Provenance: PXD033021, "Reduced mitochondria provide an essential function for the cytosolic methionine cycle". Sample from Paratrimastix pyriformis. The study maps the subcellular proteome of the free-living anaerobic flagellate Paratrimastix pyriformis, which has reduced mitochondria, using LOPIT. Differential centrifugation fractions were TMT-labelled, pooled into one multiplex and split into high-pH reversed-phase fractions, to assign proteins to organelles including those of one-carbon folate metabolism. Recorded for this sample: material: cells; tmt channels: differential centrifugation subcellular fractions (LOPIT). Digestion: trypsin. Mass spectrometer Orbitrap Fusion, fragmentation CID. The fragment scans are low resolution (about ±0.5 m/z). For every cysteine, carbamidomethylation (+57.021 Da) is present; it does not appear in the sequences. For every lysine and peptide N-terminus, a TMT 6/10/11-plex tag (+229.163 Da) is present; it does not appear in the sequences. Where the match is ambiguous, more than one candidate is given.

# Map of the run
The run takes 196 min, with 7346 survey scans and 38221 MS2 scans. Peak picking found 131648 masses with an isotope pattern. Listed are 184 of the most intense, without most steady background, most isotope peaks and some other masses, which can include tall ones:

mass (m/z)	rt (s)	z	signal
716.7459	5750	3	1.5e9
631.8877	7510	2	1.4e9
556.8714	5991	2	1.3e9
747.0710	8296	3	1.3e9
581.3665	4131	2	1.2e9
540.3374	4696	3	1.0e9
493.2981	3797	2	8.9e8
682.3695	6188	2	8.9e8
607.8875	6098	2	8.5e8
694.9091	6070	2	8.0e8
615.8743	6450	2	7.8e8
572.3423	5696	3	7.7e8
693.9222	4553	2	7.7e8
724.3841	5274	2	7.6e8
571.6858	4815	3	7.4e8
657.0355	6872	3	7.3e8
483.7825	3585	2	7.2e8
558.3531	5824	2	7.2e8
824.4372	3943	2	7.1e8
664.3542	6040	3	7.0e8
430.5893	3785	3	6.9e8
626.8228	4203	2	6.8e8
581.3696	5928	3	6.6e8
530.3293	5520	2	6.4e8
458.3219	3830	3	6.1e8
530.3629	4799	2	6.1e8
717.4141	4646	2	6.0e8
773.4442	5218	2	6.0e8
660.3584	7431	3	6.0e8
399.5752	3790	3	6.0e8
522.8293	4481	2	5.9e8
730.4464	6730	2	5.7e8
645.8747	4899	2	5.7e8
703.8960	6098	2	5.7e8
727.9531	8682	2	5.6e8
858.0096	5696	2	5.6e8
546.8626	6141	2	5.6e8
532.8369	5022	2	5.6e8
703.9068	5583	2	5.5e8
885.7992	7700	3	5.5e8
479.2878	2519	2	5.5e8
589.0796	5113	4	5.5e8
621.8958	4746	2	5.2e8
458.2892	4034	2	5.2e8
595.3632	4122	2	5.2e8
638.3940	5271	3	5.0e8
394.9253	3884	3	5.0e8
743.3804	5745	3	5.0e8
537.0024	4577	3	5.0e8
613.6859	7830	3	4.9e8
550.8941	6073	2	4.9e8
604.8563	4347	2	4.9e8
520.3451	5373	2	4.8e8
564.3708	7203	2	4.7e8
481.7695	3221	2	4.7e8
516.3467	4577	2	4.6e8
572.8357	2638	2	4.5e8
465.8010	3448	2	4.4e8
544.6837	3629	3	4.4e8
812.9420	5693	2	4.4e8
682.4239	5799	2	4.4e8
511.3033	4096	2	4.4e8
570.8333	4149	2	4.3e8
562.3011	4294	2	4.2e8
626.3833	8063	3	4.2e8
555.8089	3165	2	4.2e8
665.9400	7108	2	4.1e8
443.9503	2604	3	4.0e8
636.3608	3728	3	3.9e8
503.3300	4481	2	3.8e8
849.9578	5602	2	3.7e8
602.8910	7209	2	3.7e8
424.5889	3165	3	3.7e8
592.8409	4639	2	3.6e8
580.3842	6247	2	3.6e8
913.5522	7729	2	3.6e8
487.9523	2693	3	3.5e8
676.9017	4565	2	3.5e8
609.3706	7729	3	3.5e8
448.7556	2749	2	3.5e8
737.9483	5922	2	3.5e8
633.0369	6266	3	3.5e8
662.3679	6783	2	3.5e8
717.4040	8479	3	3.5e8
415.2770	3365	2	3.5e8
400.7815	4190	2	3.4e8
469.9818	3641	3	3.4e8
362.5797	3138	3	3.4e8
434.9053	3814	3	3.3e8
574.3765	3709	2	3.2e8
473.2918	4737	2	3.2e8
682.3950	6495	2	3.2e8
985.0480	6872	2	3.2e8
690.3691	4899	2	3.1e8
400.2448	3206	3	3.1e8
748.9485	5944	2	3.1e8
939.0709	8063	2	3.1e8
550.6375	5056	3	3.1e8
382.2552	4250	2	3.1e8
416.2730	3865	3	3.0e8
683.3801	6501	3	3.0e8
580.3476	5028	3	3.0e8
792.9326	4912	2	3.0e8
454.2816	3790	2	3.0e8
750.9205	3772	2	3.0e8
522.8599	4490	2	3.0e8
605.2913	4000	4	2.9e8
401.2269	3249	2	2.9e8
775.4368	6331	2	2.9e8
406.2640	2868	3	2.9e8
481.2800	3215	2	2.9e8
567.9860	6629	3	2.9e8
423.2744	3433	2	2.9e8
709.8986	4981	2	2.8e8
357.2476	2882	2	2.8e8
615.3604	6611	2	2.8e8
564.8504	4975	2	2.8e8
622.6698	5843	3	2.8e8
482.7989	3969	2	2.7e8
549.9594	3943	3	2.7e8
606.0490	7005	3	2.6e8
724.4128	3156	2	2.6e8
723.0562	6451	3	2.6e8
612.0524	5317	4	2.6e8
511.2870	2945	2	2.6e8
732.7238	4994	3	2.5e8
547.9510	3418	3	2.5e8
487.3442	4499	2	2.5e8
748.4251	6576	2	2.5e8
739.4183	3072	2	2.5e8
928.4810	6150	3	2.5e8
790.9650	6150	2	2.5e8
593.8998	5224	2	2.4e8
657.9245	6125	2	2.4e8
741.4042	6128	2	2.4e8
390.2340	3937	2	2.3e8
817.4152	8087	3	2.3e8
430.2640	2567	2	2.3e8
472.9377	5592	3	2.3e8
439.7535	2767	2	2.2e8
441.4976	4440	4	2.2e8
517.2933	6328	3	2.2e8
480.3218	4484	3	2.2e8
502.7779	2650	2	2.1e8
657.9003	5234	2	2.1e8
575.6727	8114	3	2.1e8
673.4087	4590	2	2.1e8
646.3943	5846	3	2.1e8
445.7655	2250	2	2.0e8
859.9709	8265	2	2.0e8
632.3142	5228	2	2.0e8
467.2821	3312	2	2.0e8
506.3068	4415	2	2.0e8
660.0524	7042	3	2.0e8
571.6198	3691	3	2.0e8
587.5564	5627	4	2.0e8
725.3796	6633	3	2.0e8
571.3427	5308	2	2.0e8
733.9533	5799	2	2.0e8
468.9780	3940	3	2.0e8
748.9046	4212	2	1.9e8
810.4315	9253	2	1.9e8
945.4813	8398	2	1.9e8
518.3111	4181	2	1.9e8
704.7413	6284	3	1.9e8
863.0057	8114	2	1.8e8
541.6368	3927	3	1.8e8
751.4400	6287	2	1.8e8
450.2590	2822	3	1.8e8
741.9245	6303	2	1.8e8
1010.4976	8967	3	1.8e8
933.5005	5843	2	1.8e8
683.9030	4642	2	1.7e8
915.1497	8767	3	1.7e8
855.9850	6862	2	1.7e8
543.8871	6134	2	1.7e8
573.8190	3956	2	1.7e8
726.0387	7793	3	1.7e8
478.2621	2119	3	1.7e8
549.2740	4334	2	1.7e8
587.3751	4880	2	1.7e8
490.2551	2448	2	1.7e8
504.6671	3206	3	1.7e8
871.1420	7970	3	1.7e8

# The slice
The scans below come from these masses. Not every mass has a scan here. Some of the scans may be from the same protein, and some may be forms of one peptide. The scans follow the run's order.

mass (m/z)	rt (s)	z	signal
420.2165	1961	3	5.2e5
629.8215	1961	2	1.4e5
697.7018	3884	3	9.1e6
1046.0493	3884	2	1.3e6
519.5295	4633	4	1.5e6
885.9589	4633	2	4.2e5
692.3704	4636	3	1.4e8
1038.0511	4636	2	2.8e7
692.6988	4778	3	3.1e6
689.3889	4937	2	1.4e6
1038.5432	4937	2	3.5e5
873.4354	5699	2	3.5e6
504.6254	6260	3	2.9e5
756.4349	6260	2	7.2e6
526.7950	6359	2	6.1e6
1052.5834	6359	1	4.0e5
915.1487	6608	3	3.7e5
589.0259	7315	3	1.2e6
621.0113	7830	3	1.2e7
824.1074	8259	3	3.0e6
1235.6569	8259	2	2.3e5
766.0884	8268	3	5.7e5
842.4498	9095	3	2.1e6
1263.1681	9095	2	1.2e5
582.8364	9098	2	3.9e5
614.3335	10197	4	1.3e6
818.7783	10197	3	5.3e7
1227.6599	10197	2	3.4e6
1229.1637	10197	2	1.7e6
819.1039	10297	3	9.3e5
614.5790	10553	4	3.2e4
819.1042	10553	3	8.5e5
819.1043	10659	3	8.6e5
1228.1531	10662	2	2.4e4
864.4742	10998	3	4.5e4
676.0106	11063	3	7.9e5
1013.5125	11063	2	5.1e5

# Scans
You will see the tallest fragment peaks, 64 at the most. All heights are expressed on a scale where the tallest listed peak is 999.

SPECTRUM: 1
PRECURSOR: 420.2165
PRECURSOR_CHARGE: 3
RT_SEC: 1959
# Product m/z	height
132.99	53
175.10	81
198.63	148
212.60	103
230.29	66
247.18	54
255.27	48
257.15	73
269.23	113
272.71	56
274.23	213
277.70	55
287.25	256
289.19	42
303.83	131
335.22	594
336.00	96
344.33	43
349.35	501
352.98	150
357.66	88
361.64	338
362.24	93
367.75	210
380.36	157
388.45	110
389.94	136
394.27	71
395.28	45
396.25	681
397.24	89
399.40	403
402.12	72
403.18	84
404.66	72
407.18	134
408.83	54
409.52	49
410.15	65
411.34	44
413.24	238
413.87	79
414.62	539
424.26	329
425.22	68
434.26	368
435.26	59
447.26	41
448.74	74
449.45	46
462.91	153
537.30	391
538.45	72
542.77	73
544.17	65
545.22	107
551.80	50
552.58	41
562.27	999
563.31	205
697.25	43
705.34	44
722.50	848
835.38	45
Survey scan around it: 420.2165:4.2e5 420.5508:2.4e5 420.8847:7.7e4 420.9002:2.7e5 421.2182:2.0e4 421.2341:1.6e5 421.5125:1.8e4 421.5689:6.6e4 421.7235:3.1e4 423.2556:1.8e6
Interpretation: GHICQVCR, confident, 99%
Source protein: Run domain Beclin-1 interacting and cysteine-rich containing protein (PAPYR_7236, A0ABQ8UDF6)
Peak assignments:
175.10 → y1
335.22 → y2
434.26 → y3
562.27 → y4
722.50 → y5
361.64 → y5²⁺
835.38 → y6
287.25 → b1
424.26 → b2
212.60 → b2²⁺
537.30 → b3
269.23 → b3²⁺
349.35 → b4²⁺
413.24 → b5²⁺
462.91 → b6²⁺
542.77 → b7²⁺
705.34 → y5-NH3
396.25 → a2
414.62 → parent-H2O³⁺
425.22 → b2 13C
435.26 → y3 13C
538.45 → b3 13C
563.31 → y4 13C

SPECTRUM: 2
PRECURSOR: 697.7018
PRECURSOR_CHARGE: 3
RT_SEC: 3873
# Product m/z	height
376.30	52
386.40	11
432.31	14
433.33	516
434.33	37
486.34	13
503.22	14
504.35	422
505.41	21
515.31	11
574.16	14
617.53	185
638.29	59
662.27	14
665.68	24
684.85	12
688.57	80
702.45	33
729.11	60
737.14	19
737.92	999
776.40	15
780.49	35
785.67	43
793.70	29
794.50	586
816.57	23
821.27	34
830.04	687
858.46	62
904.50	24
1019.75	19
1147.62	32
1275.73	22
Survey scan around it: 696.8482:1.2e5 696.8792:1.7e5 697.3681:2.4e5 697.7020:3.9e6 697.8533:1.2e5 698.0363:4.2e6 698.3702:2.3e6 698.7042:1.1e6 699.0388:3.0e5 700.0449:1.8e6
Interpretation: GVEM(ox)NQDQQQAIAGK, confident, 99%
Source protein: PUB domain-containing protein (PAPYR_6778, A0ABQ8UED5)
Peak assignments:
376.30 → y1
433.33 → y2
504.35 → y3
617.53 → y4
688.57 → y5
816.57 → y6
904.50 → b6
1147.62 → b8
1275.73 → b9
638.29 → b9²⁺
702.45 → b10²⁺
737.92 → b11²⁺
794.50 → b12²⁺
830.04 → b13²⁺
858.46 → b14²⁺
729.11 → b11-H2O²⁺
785.67 → b12-H2O²⁺
434.33 → y2 13C
505.41 → y3 13C

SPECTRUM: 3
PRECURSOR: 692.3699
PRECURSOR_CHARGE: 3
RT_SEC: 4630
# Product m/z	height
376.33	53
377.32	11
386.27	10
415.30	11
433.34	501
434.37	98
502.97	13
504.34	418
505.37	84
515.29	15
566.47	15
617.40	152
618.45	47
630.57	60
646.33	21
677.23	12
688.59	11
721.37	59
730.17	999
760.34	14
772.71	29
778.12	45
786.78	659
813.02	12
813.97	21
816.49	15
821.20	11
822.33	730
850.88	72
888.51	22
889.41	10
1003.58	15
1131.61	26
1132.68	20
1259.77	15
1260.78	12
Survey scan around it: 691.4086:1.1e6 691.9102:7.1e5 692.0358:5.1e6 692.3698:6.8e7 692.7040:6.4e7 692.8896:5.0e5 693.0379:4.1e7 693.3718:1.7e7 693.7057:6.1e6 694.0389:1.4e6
Against scan 2, the neutral mass is about 16.00 Da lighter. Recurring here: scan 2's y1, y2, y3 and y4. Moved by the same mass, divided by the ion's charge: scan 2's b6 to 888.51, b8 to 1131.61, b9²⁺ to 630.57, b11²⁺ to 730.17, b12²⁺ to 786.78.
Interpretation: GVEMNQDQQQAIAGK, confident, 99%
Source protein: PUB domain-containing protein (PAPYR_6778, A0ABQ8UED5)
Peak assignments:
376.33 → y1
433.34 → y2
504.34 → y3
617.40 → y4
646.33 → b4
888.51 → b6
1003.58 → b7
1131.61 → b8
630.57 → b9²⁺
730.17 → b11²⁺
786.78 → b12²⁺
822.33 → b13²⁺
850.88 → b14²⁺
377.32 → y1 13C
434.37 → y2 13C
505.37 → y3 13C
618.45 → y4 13C
889.41 → b6 13C
1132.68 → b8 13C

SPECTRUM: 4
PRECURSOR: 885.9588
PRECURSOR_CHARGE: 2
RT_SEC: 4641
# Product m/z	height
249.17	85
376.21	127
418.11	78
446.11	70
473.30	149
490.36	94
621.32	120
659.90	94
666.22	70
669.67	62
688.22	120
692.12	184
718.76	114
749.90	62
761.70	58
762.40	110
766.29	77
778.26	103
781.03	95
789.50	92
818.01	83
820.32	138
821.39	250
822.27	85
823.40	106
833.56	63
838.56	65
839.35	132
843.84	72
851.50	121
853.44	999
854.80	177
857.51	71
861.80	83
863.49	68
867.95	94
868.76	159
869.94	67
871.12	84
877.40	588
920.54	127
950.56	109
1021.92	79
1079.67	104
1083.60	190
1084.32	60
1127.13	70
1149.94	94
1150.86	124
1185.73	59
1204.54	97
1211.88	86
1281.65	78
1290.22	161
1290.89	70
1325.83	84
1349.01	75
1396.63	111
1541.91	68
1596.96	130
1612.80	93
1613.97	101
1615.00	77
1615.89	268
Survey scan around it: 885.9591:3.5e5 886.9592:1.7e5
Interpretation: SENQYVEAMNK, confident, 99%
Source protein: PUB domain-containing protein (PAPYR_6778, A0ABQ8UED5)
Peak assignments:
376.21 → y1
490.36 → y2
621.32 → y3
821.39 → y5
920.54 → y6
1083.60 → y7
1211.88 → y8
1325.83 → y9
446.11 → b2
688.22 → b4
851.50 → b5
950.56 → b6
1079.67 → b7
1281.65 → b9
473.30 → y2-NH3
833.56 → b5-H2O
418.11 → a2
823.40 → a5
877.40 → parent-H2O²⁺
822.27 → y5 13C

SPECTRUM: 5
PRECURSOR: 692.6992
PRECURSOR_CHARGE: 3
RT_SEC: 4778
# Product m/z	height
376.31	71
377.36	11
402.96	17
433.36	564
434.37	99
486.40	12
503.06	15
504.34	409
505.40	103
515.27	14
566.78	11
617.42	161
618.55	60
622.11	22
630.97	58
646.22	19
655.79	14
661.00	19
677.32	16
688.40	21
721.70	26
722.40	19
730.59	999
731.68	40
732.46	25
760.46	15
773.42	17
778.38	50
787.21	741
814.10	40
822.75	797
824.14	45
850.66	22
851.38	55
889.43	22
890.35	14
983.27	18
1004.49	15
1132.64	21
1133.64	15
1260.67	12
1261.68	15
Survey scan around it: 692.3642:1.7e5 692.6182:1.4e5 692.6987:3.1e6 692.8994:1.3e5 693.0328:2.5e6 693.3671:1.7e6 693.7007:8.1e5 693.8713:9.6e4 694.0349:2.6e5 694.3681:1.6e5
Against scan 3, this peptide measures about 0.99 Da heavier. The peaks in common include that scan's b9²⁺, b11²⁺, b12²⁺, b13²⁺, y1, y2, y3 and y4.
Interpretation: GVEMNQ(deam)DQQQAIAGK, leaning, 80% or GVEMN(deam)QDQQQAIAGK, doubtful, 20%
Source protein: PUB domain-containing protein (PAPYR_6778, A0ABQ8UED5)
Peak assignments (best match):
376.31 → y1
433.36 → y2
504.34 → y3
617.42 → y4
688.40 → y5
515.27 → b3
889.43 → b6
1004.49 → b7
1132.64 → b8
630.97 → b9²⁺
730.59 → b11²⁺
787.21 → b12²⁺
822.75 → b13²⁺
851.38 → b14²⁺
377.36 → y1 13C
434.37 → y2 13C
505.40 → y3 13C
618.55 → y4 13C
890.35 → b6 13C
1133.64 → b8 13C

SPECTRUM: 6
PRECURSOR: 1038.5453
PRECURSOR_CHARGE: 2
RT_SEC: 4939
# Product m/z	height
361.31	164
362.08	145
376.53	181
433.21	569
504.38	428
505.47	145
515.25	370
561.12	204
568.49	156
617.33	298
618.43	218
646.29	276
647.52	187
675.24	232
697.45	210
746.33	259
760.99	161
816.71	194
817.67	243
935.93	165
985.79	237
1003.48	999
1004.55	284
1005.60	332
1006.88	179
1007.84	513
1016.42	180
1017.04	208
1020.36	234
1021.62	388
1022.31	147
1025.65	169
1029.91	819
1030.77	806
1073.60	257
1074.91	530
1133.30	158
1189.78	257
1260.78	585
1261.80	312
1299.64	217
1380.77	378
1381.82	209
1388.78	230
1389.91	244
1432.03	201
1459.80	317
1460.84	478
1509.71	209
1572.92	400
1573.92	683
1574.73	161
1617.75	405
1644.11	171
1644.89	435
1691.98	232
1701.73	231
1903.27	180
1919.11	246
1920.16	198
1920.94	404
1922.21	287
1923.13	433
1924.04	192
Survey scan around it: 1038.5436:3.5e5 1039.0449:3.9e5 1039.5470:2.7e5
Compared with scan 3, this peptide measures about 0.99 Da heavier. Recurring here: that scan's b4, b7, y1, y2, y3 and y4.
Interpretation: GVEMNQDQQ(deam)QAIAGK, tentative, 60% or GVEMNQDQ(deam)QQAIAGK, doubtful, 30% or GVEMNQDQQQ(deam)AIAGK, doubtful, 5%
Source protein: PUB domain-containing protein (PAPYR_6778, A0ABQ8UED5)
Peak assignments (best match):
376.53 → y1
433.21 → y2
504.38 → y3
617.33 → y4
816.71 → y6
1073.60 → y8
515.25 → b3
646.29 → b4
1003.48 → b7
1260.78 → b9
1388.78 → b10
1459.80 → b11
1572.92 → b12
1299.64 → y10-NH3
1029.91 → parent-H2O²⁺
505.47 → y3 13C
1004.55 → b7 13C
1261.80 → b9 13C
1389.91 → b10 13C

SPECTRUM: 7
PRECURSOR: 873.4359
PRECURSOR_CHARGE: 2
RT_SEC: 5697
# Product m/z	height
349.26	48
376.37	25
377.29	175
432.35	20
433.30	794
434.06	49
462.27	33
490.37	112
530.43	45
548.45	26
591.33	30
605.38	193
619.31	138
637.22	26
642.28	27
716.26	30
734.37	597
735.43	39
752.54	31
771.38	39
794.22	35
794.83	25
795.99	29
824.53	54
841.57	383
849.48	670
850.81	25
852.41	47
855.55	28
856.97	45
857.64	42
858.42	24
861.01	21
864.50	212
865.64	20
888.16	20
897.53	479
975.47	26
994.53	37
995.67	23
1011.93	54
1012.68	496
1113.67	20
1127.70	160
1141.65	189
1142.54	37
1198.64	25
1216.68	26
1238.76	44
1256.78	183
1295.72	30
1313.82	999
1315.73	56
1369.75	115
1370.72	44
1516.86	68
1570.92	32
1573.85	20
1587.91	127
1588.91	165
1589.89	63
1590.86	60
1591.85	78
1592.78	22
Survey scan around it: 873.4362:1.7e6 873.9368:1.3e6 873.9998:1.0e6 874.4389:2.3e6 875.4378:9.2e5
Interpretation: FIEDDYEGDGK, confident, 99%
Source protein: Uncharacterized protein (PAPYR_91, A0ABQ8UUU1)
Peak assignments:
376.37 → y1
433.30 → y2
548.45 → y3
605.38 → y4
897.53 → y6
1012.68 → y7
1127.70 → y8
1256.78 → y9
1369.75 → y10
377.29 → b1
490.37 → b2
619.31 → b3
849.48 → b5
1141.65 → b7
1198.64 → b8
1313.82 → b9
530.43 → y3-H2O
1295.72 → b9-H2O
349.26 → a1
462.27 → a2
591.33 → a3
1113.67 → a7
734.37 → y5 or b4
864.50 → parent-H2O²⁺
1142.54 → b7 13C

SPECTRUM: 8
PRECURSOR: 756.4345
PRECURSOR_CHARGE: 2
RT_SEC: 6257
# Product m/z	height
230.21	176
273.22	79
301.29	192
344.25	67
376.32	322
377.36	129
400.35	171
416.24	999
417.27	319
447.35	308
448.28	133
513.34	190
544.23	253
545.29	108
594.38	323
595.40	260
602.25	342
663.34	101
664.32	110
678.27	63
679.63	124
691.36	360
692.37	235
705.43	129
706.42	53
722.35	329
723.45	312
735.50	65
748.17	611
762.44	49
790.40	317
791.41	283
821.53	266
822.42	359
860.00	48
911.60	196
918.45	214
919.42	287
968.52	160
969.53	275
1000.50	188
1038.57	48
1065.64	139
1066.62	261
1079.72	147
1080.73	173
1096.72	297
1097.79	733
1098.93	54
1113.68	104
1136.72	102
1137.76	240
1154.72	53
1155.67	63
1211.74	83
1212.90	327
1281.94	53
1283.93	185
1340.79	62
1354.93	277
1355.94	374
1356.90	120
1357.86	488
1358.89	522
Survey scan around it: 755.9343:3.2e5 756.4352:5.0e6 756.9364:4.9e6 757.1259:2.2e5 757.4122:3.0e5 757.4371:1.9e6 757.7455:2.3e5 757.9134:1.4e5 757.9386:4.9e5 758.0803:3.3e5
Interpretation: ADQFVQFAK, confident, 99%
Source protein: PUB domain-containing protein (PAPYR_6778, A0ABQ8UED5)
Peak assignments:
376.32 → y1
447.35 → y2
594.38 → y3
722.35 → y4
821.53 → y5
968.52 → y6
1096.72 → y7
1211.74 → y8
301.29 → b1
416.24 → b2
544.23 → b3
691.36 → b4
790.40 → b5
918.45 → b6
1065.64 → b7
1136.72 → b8
705.43 → y4-NH3
273.22 → a1
663.34 → a4
762.44 → a5
417.27 → b2 13C
545.29 → b3 13C
706.42 → y4-NH3 13C

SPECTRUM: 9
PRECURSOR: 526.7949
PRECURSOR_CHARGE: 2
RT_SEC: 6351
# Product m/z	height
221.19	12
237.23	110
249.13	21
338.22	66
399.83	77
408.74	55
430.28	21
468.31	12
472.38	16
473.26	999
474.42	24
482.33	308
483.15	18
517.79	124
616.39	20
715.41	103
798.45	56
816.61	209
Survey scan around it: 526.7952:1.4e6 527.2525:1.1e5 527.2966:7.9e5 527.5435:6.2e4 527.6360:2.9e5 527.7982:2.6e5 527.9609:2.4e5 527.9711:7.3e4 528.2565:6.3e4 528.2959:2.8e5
Interpretation: EAVSVTFA, confident, 99%
Source protein: Heat shock 70 kDa protein (PAPYR_5840, A0ABQ8UL59)
Peak assignments:
237.23 → y2
338.22 → y3
430.28 → b2
616.39 → b4
715.41 → b5
816.61 → b6
798.45 → b6-H2O
517.79 → parent-H2O²⁺

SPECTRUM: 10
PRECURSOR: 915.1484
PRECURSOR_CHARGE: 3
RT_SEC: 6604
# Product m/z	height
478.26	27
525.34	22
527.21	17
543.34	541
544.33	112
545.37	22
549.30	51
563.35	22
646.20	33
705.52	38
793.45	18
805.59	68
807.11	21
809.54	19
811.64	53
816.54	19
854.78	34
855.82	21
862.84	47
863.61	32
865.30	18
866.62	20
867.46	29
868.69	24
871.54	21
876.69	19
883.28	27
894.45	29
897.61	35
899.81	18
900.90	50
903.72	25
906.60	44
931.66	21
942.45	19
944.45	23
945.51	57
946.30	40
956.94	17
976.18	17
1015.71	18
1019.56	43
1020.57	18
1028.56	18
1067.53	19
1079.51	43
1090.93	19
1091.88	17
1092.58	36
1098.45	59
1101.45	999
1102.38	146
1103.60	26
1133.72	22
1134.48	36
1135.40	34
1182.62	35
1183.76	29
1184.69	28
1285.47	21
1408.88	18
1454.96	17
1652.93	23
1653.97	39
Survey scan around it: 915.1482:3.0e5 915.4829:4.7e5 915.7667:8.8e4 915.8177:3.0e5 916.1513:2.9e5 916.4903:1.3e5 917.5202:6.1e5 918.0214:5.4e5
Interpretation: FTAPFPEDRPTATASAPVDPSALR, confident, 99%
Source protein: Heat shock 70 kDa protein (PAPYR_5840, A0ABQ8UL59)
Peak assignments:
543.34 → y5
805.59 → y16²⁺
1133.72 → y22²⁺
478.26 → b2
549.30 → b3
1019.56 → b7
1134.48 → b8
945.51 → b16²⁺
1101.45 → b19²⁺
525.34 → y5-H2O
544.33 → y5 13C
1020.57 → b7 13C

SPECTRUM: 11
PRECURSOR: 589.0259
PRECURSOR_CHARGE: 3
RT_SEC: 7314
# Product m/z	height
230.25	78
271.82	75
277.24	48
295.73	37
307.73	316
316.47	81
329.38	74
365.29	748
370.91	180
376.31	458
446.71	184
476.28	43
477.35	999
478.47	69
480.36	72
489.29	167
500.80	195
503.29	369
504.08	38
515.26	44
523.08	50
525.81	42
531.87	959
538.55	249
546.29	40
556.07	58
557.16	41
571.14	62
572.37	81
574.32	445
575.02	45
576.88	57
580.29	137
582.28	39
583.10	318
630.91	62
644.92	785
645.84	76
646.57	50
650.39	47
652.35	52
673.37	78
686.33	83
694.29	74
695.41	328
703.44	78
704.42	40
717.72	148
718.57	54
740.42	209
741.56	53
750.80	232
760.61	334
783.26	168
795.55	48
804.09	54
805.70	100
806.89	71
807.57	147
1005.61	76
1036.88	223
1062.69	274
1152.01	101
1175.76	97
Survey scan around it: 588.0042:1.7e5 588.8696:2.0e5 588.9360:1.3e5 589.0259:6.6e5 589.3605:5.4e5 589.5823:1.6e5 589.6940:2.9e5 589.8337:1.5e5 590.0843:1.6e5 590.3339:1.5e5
Interpretation: RLDDYLGILTK, confident, 99%
Source protein: Run domain Beclin-1 interacting and cysteine-rich containing protein (PAPYR_7236, A0ABQ8UDF6)
Peak assignments:
376.31 → y1
477.35 → y2
703.44 → y4
760.61 → y5
1036.88 → y7
1152.01 → y8
307.73 → b3²⁺
365.29 → b4²⁺
446.71 → b5²⁺
1005.61 → b6
503.29 → b6²⁺
1062.69 → b7
531.87 → b7²⁺
1175.76 → b8
644.92 → b9²⁺
695.41 → b10²⁺
572.37 → y3-H2O
583.10 → parent-H2O³⁺
478.47 → y2 13C
704.42 → y4 13C

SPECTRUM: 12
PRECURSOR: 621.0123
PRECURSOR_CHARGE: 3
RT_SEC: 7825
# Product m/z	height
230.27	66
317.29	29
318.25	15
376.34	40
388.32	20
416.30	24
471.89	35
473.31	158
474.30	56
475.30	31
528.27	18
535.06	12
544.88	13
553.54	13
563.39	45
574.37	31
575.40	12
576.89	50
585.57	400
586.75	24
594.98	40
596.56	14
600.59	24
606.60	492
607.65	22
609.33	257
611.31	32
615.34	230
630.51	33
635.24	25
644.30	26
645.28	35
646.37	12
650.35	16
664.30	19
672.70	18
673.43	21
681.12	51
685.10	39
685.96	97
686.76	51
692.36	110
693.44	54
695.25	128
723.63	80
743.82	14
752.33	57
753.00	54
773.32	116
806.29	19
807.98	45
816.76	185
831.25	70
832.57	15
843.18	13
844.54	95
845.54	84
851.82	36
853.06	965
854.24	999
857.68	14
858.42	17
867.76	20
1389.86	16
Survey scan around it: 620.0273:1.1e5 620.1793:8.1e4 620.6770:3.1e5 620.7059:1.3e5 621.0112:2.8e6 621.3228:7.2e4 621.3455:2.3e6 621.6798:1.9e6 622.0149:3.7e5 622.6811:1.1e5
Interpretation: not identified

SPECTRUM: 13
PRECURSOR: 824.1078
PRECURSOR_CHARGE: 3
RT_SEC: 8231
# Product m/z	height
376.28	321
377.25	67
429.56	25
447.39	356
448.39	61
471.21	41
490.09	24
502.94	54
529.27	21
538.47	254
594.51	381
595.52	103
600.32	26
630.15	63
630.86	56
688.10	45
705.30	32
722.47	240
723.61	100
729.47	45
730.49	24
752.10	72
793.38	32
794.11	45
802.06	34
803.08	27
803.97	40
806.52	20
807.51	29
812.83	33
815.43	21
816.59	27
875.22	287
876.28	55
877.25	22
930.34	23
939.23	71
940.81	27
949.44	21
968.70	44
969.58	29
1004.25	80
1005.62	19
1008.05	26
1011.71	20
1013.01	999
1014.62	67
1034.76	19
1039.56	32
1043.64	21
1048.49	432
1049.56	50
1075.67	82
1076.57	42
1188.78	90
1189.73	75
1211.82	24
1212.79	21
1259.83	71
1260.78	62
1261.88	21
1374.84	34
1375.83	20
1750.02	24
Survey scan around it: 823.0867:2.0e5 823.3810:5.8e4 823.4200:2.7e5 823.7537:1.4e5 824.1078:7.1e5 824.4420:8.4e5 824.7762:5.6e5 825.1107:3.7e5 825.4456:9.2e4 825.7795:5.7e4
Against scan 8, the neutral mass is about 958.45 Da heavier. The peaks in common include scan 8's y1, y2, y3, y4, y6 and y8. Moved by the same mass: that scan's b1 to 1259.83 (b9 here), b2 to 1374.84 (b10 here).
Interpretation: QLEEM(ox)QALADQFVQFAK, confident, 99%
Source protein: PUB domain-containing protein (PAPYR_6778, A0ABQ8UED5)
Peak assignments:
376.28 → y1
447.39 → y2
594.51 → y3
722.47 → y4
968.70 → y6
1211.82 → y8
471.21 → b2
600.32 → b3
729.47 → b4
1075.67 → b7
538.47 → b7²⁺
1188.78 → b8
1259.83 → b9
1374.84 → b10
688.10 → b10²⁺
752.10 → b11²⁺
875.22 → b13²⁺
939.23 → b14²⁺
1048.49 → b16²⁺
816.59 → b12-H2O²⁺
377.25 → y1 13C
448.39 → y2 13C
595.52 → y3 13C
723.61 → y4 13C
730.49 → b4 13C
969.58 → y6 13C
1076.57 → b7 13C
1189.73 → b8 13C
1212.79 → y8 13C
1260.78 → b9 13C
1375.83 → b10 13C

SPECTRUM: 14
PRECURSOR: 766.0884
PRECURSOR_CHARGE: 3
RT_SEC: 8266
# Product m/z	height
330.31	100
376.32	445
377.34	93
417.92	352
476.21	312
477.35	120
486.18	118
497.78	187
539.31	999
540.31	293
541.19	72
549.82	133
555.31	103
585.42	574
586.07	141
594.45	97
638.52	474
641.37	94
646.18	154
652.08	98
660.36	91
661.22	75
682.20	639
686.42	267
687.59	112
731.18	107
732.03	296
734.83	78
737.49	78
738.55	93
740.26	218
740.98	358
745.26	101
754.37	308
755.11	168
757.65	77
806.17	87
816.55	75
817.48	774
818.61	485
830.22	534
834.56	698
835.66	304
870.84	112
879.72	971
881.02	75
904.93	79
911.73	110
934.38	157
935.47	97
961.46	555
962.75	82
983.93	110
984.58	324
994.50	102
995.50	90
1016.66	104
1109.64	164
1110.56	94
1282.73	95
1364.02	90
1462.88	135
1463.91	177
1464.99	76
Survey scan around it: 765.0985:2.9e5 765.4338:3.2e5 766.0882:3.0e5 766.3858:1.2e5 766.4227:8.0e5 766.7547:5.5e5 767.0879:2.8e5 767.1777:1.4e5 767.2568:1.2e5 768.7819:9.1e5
Interpretation: FVPIMPTTADCPVVYK, confident, 99%
Source protein: Run domain Beclin-1 interacting and cysteine-rich containing protein (PAPYR_7236, A0ABQ8UDF6)
Peak assignments:
376.32 → y1
539.31 → y2
638.52 → y3
737.49 → y4
834.56 → y5
417.92 → y5²⁺
994.50 → y6
497.78 → y6²⁺
1109.64 → y7
641.37 → y9²⁺
740.26 → y11²⁺
806.17 → y12²⁺
476.21 → b2
686.42 → b4
817.48 → b5
594.45 → b9²⁺
652.08 → b10²⁺
1462.88 → b11
732.03 → b11²⁺
830.22 → b13²⁺
879.72 → b14²⁺
961.46 → b15²⁺
816.55 → y5-H2O
549.82 → b8-H2O²⁺
585.42 → b9-H2O²⁺
555.31 → y7²⁺ or b3-H2O
477.35 → b2 13C
540.31 → y2 13C
687.59 → b4 13C
818.61 → b5 13C
835.66 → y5 13C
1110.56 → y7 13C

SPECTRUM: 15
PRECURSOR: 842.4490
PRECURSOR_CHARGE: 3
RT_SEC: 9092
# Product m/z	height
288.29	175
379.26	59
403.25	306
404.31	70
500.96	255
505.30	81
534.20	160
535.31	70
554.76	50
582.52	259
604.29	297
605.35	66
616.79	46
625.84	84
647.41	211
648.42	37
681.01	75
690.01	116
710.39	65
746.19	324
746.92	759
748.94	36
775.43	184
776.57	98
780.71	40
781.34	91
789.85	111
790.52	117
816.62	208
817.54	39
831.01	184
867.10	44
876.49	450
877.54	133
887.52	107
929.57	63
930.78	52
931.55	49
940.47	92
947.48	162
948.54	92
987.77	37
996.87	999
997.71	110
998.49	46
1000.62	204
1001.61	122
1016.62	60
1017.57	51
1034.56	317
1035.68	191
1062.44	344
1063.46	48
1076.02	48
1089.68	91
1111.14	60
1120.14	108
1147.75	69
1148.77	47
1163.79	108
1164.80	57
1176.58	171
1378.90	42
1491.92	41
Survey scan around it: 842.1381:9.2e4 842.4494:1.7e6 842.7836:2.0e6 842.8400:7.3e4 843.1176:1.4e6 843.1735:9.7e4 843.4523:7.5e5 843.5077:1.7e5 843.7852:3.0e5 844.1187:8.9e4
Interpretation: QFVGPEIYSQLSATQLMDLR, confident, 99%
Source protein: Heat shock 70 kDa protein (PAPYR_5840, A0ABQ8UL59)
Peak assignments:
288.29 → y2
403.25 → y3
534.20 → y4
647.41 → y5
775.43 → y6
876.49 → y7
947.48 → y8
1034.56 → y9
1147.75 → y10
505.30 → b2
604.29 → b3
887.52 → b6
1000.62 → b7
500.96 → b7²⁺
1163.79 → b8
582.52 → b8²⁺
625.84 → b9²⁺
690.01 → b10²⁺
1491.92 → b11
746.19 → b11²⁺
789.85 → b12²⁺
940.47 → b15²⁺
996.87 → b16²⁺
1062.44 → b17²⁺
1176.58 → b19²⁺
929.57 → y8-H2O
1016.62 → y9-H2O
681.01 → b10-H2O²⁺
816.62 → b13-H2O²⁺
867.10 → b14-H2O²⁺
987.77 → b16-H2O²⁺
404.31 → y3 13C
535.31 → y4 13C
605.35 → b3 13C
648.42 → y5 13C
776.57 → y6 13C
877.54 → y7 13C
948.54 → y8 13C
1001.61 → b7 13C
1035.68 → y9 13C
1148.77 → y10 13C
1164.80 → b8 13C

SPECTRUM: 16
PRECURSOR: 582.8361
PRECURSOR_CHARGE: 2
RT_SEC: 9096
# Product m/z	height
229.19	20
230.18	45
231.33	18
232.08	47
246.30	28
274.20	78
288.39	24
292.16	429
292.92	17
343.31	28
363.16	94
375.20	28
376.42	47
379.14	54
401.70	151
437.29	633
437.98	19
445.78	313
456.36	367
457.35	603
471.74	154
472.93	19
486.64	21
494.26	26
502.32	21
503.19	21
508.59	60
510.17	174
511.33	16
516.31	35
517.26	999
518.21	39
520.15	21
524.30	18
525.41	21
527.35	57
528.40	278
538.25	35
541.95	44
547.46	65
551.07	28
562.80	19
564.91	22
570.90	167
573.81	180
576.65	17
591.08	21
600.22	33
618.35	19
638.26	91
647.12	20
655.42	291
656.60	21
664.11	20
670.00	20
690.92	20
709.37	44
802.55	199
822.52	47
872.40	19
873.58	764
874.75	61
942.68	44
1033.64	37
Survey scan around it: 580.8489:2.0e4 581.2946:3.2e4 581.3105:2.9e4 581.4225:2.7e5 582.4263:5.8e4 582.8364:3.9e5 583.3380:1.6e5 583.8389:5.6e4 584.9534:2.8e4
Interpretation: IIAQFACL, confident, 99%
Source protein: Meiosis-specific nuclear structural protein 1 (PAPYR_11231, A0ABQ8U470)
Peak assignments:
292.16 → y2
363.16 → y3
510.17 → y4
638.26 → y5
709.37 → y6
822.52 → y7
343.31 → b1
456.36 → b2
527.35 → b3
655.42 → b4
802.55 → b5
873.58 → b6
1033.64 → b7
274.20 → y2-H2O
573.81 → parent-H2O²⁺
511.33 → y4 13C
656.60 → b4 13C
874.75 → b6 13C

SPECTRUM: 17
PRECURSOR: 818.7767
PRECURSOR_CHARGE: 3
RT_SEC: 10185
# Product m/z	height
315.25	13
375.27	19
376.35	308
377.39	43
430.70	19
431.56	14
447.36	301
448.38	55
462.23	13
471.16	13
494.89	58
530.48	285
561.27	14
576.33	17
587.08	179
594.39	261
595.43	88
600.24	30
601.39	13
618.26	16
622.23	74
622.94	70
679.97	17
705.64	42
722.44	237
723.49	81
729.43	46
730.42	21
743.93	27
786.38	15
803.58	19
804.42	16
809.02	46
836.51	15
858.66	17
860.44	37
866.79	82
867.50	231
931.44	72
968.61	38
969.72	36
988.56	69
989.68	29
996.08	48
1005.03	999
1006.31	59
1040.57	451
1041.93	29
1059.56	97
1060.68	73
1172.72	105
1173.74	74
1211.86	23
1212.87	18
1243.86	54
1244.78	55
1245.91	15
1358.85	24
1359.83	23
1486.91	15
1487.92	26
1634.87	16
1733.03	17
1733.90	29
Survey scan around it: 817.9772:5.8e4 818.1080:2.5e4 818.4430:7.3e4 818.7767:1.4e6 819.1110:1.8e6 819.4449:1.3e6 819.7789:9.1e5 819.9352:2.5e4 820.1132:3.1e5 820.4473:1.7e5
Compared with scan 13, the neutral mass is about 15.99 Da lighter. The peaks in common include that scan's b4, y1, y2, y3, y4, y6 and y8. Moved by the same mass, divided by the ion's charge: that scan's b7 to 1059.56, b7²⁺ to 530.48, b8 to 1172.72, b9 to 1243.86, b10 to 1358.85.
Interpretation: QLEEMQALADQFVQFAK, confident, 99%
Source protein: PUB domain-containing protein (PAPYR_6778, A0ABQ8UED5)
Peak assignments:
376.35 → y1
447.36 → y2
594.39 → y3
722.44 → y4
968.61 → y6
1211.86 → y8
729.43 → b4
860.44 → b5
988.56 → b6
494.89 → b6²⁺
1059.56 → b7
530.48 → b7²⁺
1172.72 → b8
587.08 → b8²⁺
1243.86 → b9
622.23 → b9²⁺
1358.85 → b10
743.93 → b11²⁺
866.79 → b13²⁺
377.39 → y1 13C
448.38 → y2 13C
595.43 → y3 13C
723.49 → y4 13C
730.42 → b4 13C
989.68 → b6 13C
1060.68 → b7 13C
1173.74 → b8 13C
1212.87 → y8 13C
1359.83 → b10 13C

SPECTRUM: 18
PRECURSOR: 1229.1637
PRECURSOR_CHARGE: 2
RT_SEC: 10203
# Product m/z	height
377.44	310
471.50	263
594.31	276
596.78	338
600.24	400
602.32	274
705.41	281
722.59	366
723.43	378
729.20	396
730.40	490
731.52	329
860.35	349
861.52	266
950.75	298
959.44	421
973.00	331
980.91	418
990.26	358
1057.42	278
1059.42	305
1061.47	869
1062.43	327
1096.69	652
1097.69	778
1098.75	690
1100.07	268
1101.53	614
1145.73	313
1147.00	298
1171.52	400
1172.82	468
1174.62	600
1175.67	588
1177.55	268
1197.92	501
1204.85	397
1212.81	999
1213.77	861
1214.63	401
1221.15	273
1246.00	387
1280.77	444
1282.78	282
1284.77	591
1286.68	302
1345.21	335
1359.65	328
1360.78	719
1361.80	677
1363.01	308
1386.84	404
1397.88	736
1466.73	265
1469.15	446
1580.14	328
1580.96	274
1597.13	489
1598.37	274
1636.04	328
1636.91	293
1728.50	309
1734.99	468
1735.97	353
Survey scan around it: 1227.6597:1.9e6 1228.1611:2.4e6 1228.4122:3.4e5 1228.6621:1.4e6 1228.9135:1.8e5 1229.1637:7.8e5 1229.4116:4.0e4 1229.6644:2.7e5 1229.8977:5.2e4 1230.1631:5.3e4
Interpretation: QLEEMQALADQFVQFAK picked at isotope +3, fairly confident, 90%
Source protein: PUB domain-containing protein (PAPYR_6778, A0ABQ8UED5)
Peak assignments:
594.31 → y3
722.59 → y4
1096.69 → y7
1282.78 → y9
1466.73 → y11
471.50 → b2
600.24 → b3
729.20 → b4
860.35 → b5
1059.42 → b7
1172.82 → b8
705.41 → y4-NH3
950.75 → y6-H2O

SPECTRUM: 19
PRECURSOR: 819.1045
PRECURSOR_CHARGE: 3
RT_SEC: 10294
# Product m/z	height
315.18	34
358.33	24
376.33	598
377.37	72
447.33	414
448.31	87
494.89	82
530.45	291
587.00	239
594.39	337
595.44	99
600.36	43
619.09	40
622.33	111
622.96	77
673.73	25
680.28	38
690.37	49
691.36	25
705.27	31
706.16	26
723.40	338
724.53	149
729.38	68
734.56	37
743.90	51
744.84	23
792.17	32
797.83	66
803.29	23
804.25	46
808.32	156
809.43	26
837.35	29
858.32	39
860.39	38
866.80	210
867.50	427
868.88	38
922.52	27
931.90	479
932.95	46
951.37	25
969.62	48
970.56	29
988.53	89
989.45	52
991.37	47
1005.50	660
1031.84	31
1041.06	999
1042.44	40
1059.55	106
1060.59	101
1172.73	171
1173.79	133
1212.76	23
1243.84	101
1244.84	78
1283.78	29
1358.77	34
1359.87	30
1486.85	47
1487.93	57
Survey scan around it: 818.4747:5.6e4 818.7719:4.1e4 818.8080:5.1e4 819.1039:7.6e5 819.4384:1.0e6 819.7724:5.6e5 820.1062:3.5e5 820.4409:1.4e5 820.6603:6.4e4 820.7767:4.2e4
Compared with scan 17, this peptide measures about 0.98 Da heavier. The peaks in common include that scan's b9, b9²⁺, b10, b11²⁺, b13²⁺, y1, y2 and y3.
Interpretation: QLEEMQALADQFVQ(deam)FAK, confident, 99%
Source protein: PUB domain-containing protein (PAPYR_6778, A0ABQ8UED5)
Peak assignments:
376.33 → y1
447.33 → y2
594.39 → y3
723.40 → y4
969.62 → y6
1212.76 → y8
1283.78 → y9
734.56 → y11²⁺
600.36 → b3
729.38 → b4
860.39 → b5
988.53 → b6
494.89 → b6²⁺
1059.55 → b7
530.45 → b7²⁺
1172.73 → b8
587.00 → b8²⁺
1243.84 → b9
622.33 → b9²⁺
1358.77 → b10
1486.85 → b11
743.90 → b11²⁺
866.80 → b13²⁺
931.90 → b14²⁺
1042.44 → b7-NH3
808.32 → b12-H2O²⁺
922.52 → b14-H2O²⁺
377.37 → y1 13C
448.31 → y2 13C
595.44 → y3 13C
724.53 → y4 13C
989.45 → b6 13C
1173.79 → b8 13C
1244.84 → b9 13C
1359.87 → b10 13C

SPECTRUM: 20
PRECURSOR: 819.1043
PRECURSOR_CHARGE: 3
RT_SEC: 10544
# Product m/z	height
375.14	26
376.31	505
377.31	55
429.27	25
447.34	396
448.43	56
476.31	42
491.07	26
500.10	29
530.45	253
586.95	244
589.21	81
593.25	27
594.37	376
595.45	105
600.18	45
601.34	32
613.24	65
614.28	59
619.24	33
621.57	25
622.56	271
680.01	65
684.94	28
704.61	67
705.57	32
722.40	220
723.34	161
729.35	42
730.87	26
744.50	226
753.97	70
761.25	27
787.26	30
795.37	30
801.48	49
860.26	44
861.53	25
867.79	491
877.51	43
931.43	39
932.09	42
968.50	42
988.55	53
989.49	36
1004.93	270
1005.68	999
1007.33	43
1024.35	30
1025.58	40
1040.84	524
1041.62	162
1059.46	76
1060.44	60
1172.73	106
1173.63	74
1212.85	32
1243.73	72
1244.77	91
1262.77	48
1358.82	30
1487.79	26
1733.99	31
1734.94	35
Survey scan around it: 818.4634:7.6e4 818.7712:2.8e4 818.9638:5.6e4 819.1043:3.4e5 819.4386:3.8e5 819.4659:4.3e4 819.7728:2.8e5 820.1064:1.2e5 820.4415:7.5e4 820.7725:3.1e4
The same precursor as scan 19, but 4 min later. A modification may sit on another residue here, which would move the fragments between the two sites. The peaks in common include that scan's b8²⁺, b9, b9²⁺, b10, b14²⁺, y1, y2 and y3.
Interpretation: QLEEMQALADQ(deam)FVQFAK, fairly confident, 95%
Source protein: PUB domain-containing protein (PAPYR_6778, A0ABQ8UED5)
Peak assignments:
376.31 → y1
447.34 → y2
594.37 → y3
722.40 → y4
968.50 → y6
729.35 → b4
988.55 → b6
1059.46 → b7
530.45 → b7²⁺
1172.73 → b8
586.95 → b8²⁺
1243.73 → b9
622.56 → b9²⁺
1358.82 → b10
680.01 → b10²⁺
1487.79 → b11
744.50 → b11²⁺
1733.99 → b13
867.79 → b13²⁺
931.43 → b14²⁺
1004.93 → b15²⁺
1040.84 → b16²⁺
429.27 → y2-H2O
377.31 → y1 13C
448.43 → y2 13C
595.45 → y3 13C
989.49 → b6 13C
1060.44 → b7 13C
1173.63 → b8 13C
1734.94 → b13 13C

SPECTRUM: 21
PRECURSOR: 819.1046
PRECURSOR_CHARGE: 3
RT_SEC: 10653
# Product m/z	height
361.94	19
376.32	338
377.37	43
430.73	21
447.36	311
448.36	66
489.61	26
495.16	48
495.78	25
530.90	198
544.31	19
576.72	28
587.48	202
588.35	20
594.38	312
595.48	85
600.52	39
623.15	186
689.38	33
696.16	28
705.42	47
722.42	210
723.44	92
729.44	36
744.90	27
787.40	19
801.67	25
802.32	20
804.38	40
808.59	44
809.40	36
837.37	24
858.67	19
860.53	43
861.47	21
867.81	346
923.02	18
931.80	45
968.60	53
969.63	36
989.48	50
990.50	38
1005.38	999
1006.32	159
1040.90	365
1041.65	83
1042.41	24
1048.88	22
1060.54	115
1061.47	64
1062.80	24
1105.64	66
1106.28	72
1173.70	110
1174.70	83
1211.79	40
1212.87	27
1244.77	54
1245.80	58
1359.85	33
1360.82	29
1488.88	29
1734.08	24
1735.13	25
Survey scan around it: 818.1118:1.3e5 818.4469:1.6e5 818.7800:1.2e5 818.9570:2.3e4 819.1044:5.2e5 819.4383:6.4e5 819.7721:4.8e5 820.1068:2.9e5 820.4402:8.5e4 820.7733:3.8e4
The same precursor as scan 19, but 6 min later. A modification may sit on another residue here, which would move the fragments between the two sites. Recurring here: scan 19's b3, b4, b5, b7²⁺, b8²⁺, y1, y2 and y3.
Interpretation: QLEEMQ(deam)ALADQFVQFAK, fairly confident, 95%
Source protein: PUB domain-containing protein (PAPYR_6778, A0ABQ8UED5)
Peak assignments:
376.32 → y1
447.36 → y2
594.38 → y3
722.42 → y4
968.60 → y6
1211.79 → y8
600.52 → b3
729.44 → b4
860.53 → b5
989.48 → b6
1060.54 → b7
530.90 → b7²⁺
1173.70 → b8
587.48 → b8²⁺
1244.77 → b9
623.15 → b9²⁺
867.81 → b13²⁺
1005.38 → b15²⁺
1040.90 → b16²⁺
705.42 → y4-NH3
689.38 → y10-H2O²⁺
377.37 → y1 13C
448.36 → y2 13C
595.48 → y3 13C
723.44 → y4 13C
861.47 → b5 13C
969.63 → y6 13C
990.50 → b6 13C
1061.47 → b7 13C
1174.70 → b8 13C
1212.87 → y8 13C

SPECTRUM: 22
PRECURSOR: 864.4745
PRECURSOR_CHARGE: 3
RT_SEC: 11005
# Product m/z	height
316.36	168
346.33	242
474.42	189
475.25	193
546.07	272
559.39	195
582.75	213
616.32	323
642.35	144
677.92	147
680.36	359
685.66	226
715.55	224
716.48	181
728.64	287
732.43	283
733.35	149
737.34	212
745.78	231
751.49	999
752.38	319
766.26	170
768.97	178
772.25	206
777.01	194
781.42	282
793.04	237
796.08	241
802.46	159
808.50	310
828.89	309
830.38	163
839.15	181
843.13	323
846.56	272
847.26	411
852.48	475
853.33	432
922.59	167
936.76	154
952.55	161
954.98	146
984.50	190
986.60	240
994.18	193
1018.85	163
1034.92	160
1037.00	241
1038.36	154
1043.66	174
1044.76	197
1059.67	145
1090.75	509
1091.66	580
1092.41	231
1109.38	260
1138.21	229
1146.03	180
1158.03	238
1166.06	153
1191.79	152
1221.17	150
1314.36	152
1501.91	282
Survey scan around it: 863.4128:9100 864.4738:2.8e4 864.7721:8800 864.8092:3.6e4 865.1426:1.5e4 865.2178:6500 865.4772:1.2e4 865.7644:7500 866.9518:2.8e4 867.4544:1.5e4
Interpretation: no reliable match

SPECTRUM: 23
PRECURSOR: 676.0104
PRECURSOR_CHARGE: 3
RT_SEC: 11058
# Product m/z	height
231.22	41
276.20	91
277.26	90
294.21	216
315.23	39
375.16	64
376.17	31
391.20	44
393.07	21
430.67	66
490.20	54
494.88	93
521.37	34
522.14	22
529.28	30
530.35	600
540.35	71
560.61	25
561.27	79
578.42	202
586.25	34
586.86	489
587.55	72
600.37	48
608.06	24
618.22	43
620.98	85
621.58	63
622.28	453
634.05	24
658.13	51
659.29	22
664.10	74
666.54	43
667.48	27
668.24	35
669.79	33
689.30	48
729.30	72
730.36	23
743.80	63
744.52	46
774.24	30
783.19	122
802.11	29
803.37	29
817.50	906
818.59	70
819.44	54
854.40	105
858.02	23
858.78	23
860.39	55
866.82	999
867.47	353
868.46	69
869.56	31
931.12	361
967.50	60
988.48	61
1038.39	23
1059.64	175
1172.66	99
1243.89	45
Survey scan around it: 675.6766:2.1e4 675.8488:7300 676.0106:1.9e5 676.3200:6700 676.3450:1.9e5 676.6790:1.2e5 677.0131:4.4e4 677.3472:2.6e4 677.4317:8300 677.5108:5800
Compared with scan 17, this peptide measures about 428.30 Da lighter. The peaks in common include that scan's b6, b6²⁺, b7, b7²⁺, b8, b8²⁺, b9²⁺ and b13²⁺. Shifted by that mass: scan 17's y4 to 294.21 (y2 here), y6 to 540.35 (y4 here).
Interpretation: QLEEMQALADQFVQF, fairly confident, 90%
Source protein: PUB domain-containing protein (PAPYR_6778, A0ABQ8UED5)
Peak assignments:
294.21 → y2
540.35 → y4
854.40 → y7
967.50 → y8
600.37 → b3
860.39 → b5
988.48 → b6
494.88 → b6²⁺
1059.64 → b7
530.35 → b7²⁺
1172.66 → b8
586.86 → b8²⁺
622.28 → b9²⁺
817.50 → b12²⁺
866.82 → b13²⁺
931.12 → b14²⁺
276.20 → y2-H2O
858.02 → b13-H2O²⁺

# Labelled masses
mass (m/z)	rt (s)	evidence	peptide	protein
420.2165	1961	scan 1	GHICQVCR	Run domain Beclin-1 interacting and cysteine-rich containing protein (A0ABQ8UDF6)
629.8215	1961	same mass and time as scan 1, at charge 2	GHICQVCR	Run domain Beclin-1 interacting and cysteine-rich containing protein (A0ABQ8UDF6)
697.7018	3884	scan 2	GVEM(ox)NQDQQQAIAGK	PUB domain-containing protein (A0ABQ8UED5)
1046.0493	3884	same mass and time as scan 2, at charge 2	GVEM(ox)NQDQQQAIAGK	PUB domain-containing protein (A0ABQ8UED5)
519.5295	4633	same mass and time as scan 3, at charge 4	GVEMNQDQQQAIAGK	PUB domain-containing protein (A0ABQ8UED5)
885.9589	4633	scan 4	SENQYVEAMNK	PUB domain-containing protein (A0ABQ8UED5)
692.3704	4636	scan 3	GVEMNQDQQQAIAGK	PUB domain-containing protein (A0ABQ8UED5)
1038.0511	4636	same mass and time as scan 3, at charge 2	GVEMNQDQQQAIAGK	PUB domain-containing protein (A0ABQ8UED5)
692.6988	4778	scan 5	GVEMNQ(deam)DQQQAIAGK (site uncertain)	PUB domain-containing protein (A0ABQ8UED5)
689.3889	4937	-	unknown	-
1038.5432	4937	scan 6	GVEMNQDQQ(deam)QAIAGK (site uncertain)	PUB domain-containing protein (A0ABQ8UED5)
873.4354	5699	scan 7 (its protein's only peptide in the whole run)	FIEDDYEGDGK	Uncharacterized protein (A0ABQ8UUU1) (rests on one peptide)
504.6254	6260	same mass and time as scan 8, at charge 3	ADQFVQFAK	PUB domain-containing protein (A0ABQ8UED5)
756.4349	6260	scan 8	ADQFVQFAK	PUB domain-containing protein (A0ABQ8UED5)
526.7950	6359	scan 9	EAVSVTFA	Heat shock 70 kDa protein (A0ABQ8UL59)
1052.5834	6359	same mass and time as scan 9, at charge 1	EAVSVTFA	Heat shock 70 kDa protein (A0ABQ8UL59)
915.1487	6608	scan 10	FTAPFPEDRPTATASAPVDPSALR	Heat shock 70 kDa protein (A0ABQ8UL59)
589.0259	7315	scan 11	RLDDYLGILTK	Run domain Beclin-1 interacting and cysteine-rich containing protein (A0ABQ8UDF6)
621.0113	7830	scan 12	unknown	-
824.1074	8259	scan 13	QLEEM(ox)QALADQFVQFAK	PUB domain-containing protein (A0ABQ8UED5)
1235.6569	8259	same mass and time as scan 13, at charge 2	QLEEM(ox)QALADQFVQFAK	PUB domain-containing protein (A0ABQ8UED5)
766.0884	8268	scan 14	FVPIMPTTADCPVVYK	Run domain Beclin-1 interacting and cysteine-rich containing protein (A0ABQ8UDF6)
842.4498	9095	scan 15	QFVGPEIYSQLSATQLMDLR	Heat shock 70 kDa protein (A0ABQ8UL59)
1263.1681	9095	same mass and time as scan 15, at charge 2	QFVGPEIYSQLSATQLMDLR	Heat shock 70 kDa protein (A0ABQ8UL59)
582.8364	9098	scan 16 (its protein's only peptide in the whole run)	IIAQFACL	Meiosis-specific nuclear structural protein 1 (A0ABQ8U470) (rests on one peptide)
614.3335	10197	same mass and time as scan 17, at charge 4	QLEEMQALADQFVQFAK	PUB domain-containing protein (A0ABQ8UED5)
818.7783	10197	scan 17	QLEEMQALADQFVQFAK	PUB domain-containing protein (A0ABQ8UED5)
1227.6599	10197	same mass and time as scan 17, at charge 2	QLEEMQALADQFVQFAK	PUB domain-containing protein (A0ABQ8UED5)
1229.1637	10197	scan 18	QLEEMQALADQFVQFAK picked at isotope +3	PUB domain-containing protein (A0ABQ8UED5)
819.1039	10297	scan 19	QLEEMQALADQFVQ(deam)FAK	PUB domain-containing protein (A0ABQ8UED5)
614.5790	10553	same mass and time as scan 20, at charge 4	QLEEMQALADQ(deam)FVQFAK	PUB domain-containing protein (A0ABQ8UED5)
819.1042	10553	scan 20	QLEEMQALADQ(deam)FVQFAK	PUB domain-containing protein (A0ABQ8UED5)
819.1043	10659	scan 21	QLEEMQ(deam)ALADQFVQFAK	PUB domain-containing protein (A0ABQ8UED5)
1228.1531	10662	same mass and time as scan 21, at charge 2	QLEEMQ(deam)ALADQFVQFAK	PUB domain-containing protein (A0ABQ8UED5)
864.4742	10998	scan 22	unknown	-
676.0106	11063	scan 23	QLEEMQALADQFVQF	PUB domain-containing protein (A0ABQ8UED5)
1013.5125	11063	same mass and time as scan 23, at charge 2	QLEEMQALADQFVQF	PUB domain-containing protein (A0ABQ8UED5)

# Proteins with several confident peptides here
- Scans 1, 11 and 14: 3 peptides of Run domain Beclin-1 interacting and cysteine-rich containing protein (PAPYR_7236, A0ABQ8UDF6). These scans cover residues 99-109, 948-963 and 1219-1226 of its 1284 residues.
- Scans 2, 3, 4, 5, 6, 8, 13, 17, 18, 19, 20, 21 and 23: 5 peptides of PUB domain-containing protein (PAPYR_6778, A0ABQ8UED5). These scans cover residues 12-22, 44-58 and 64-80 of its 296 residues.
- Scans 9, 10 and 15: 3 peptides of Heat shock 70 kDa protein (PAPYR_5840, A0ABQ8UL59). These scans cover residues 267-286, 332-355 and 586-593 of its 593 residues.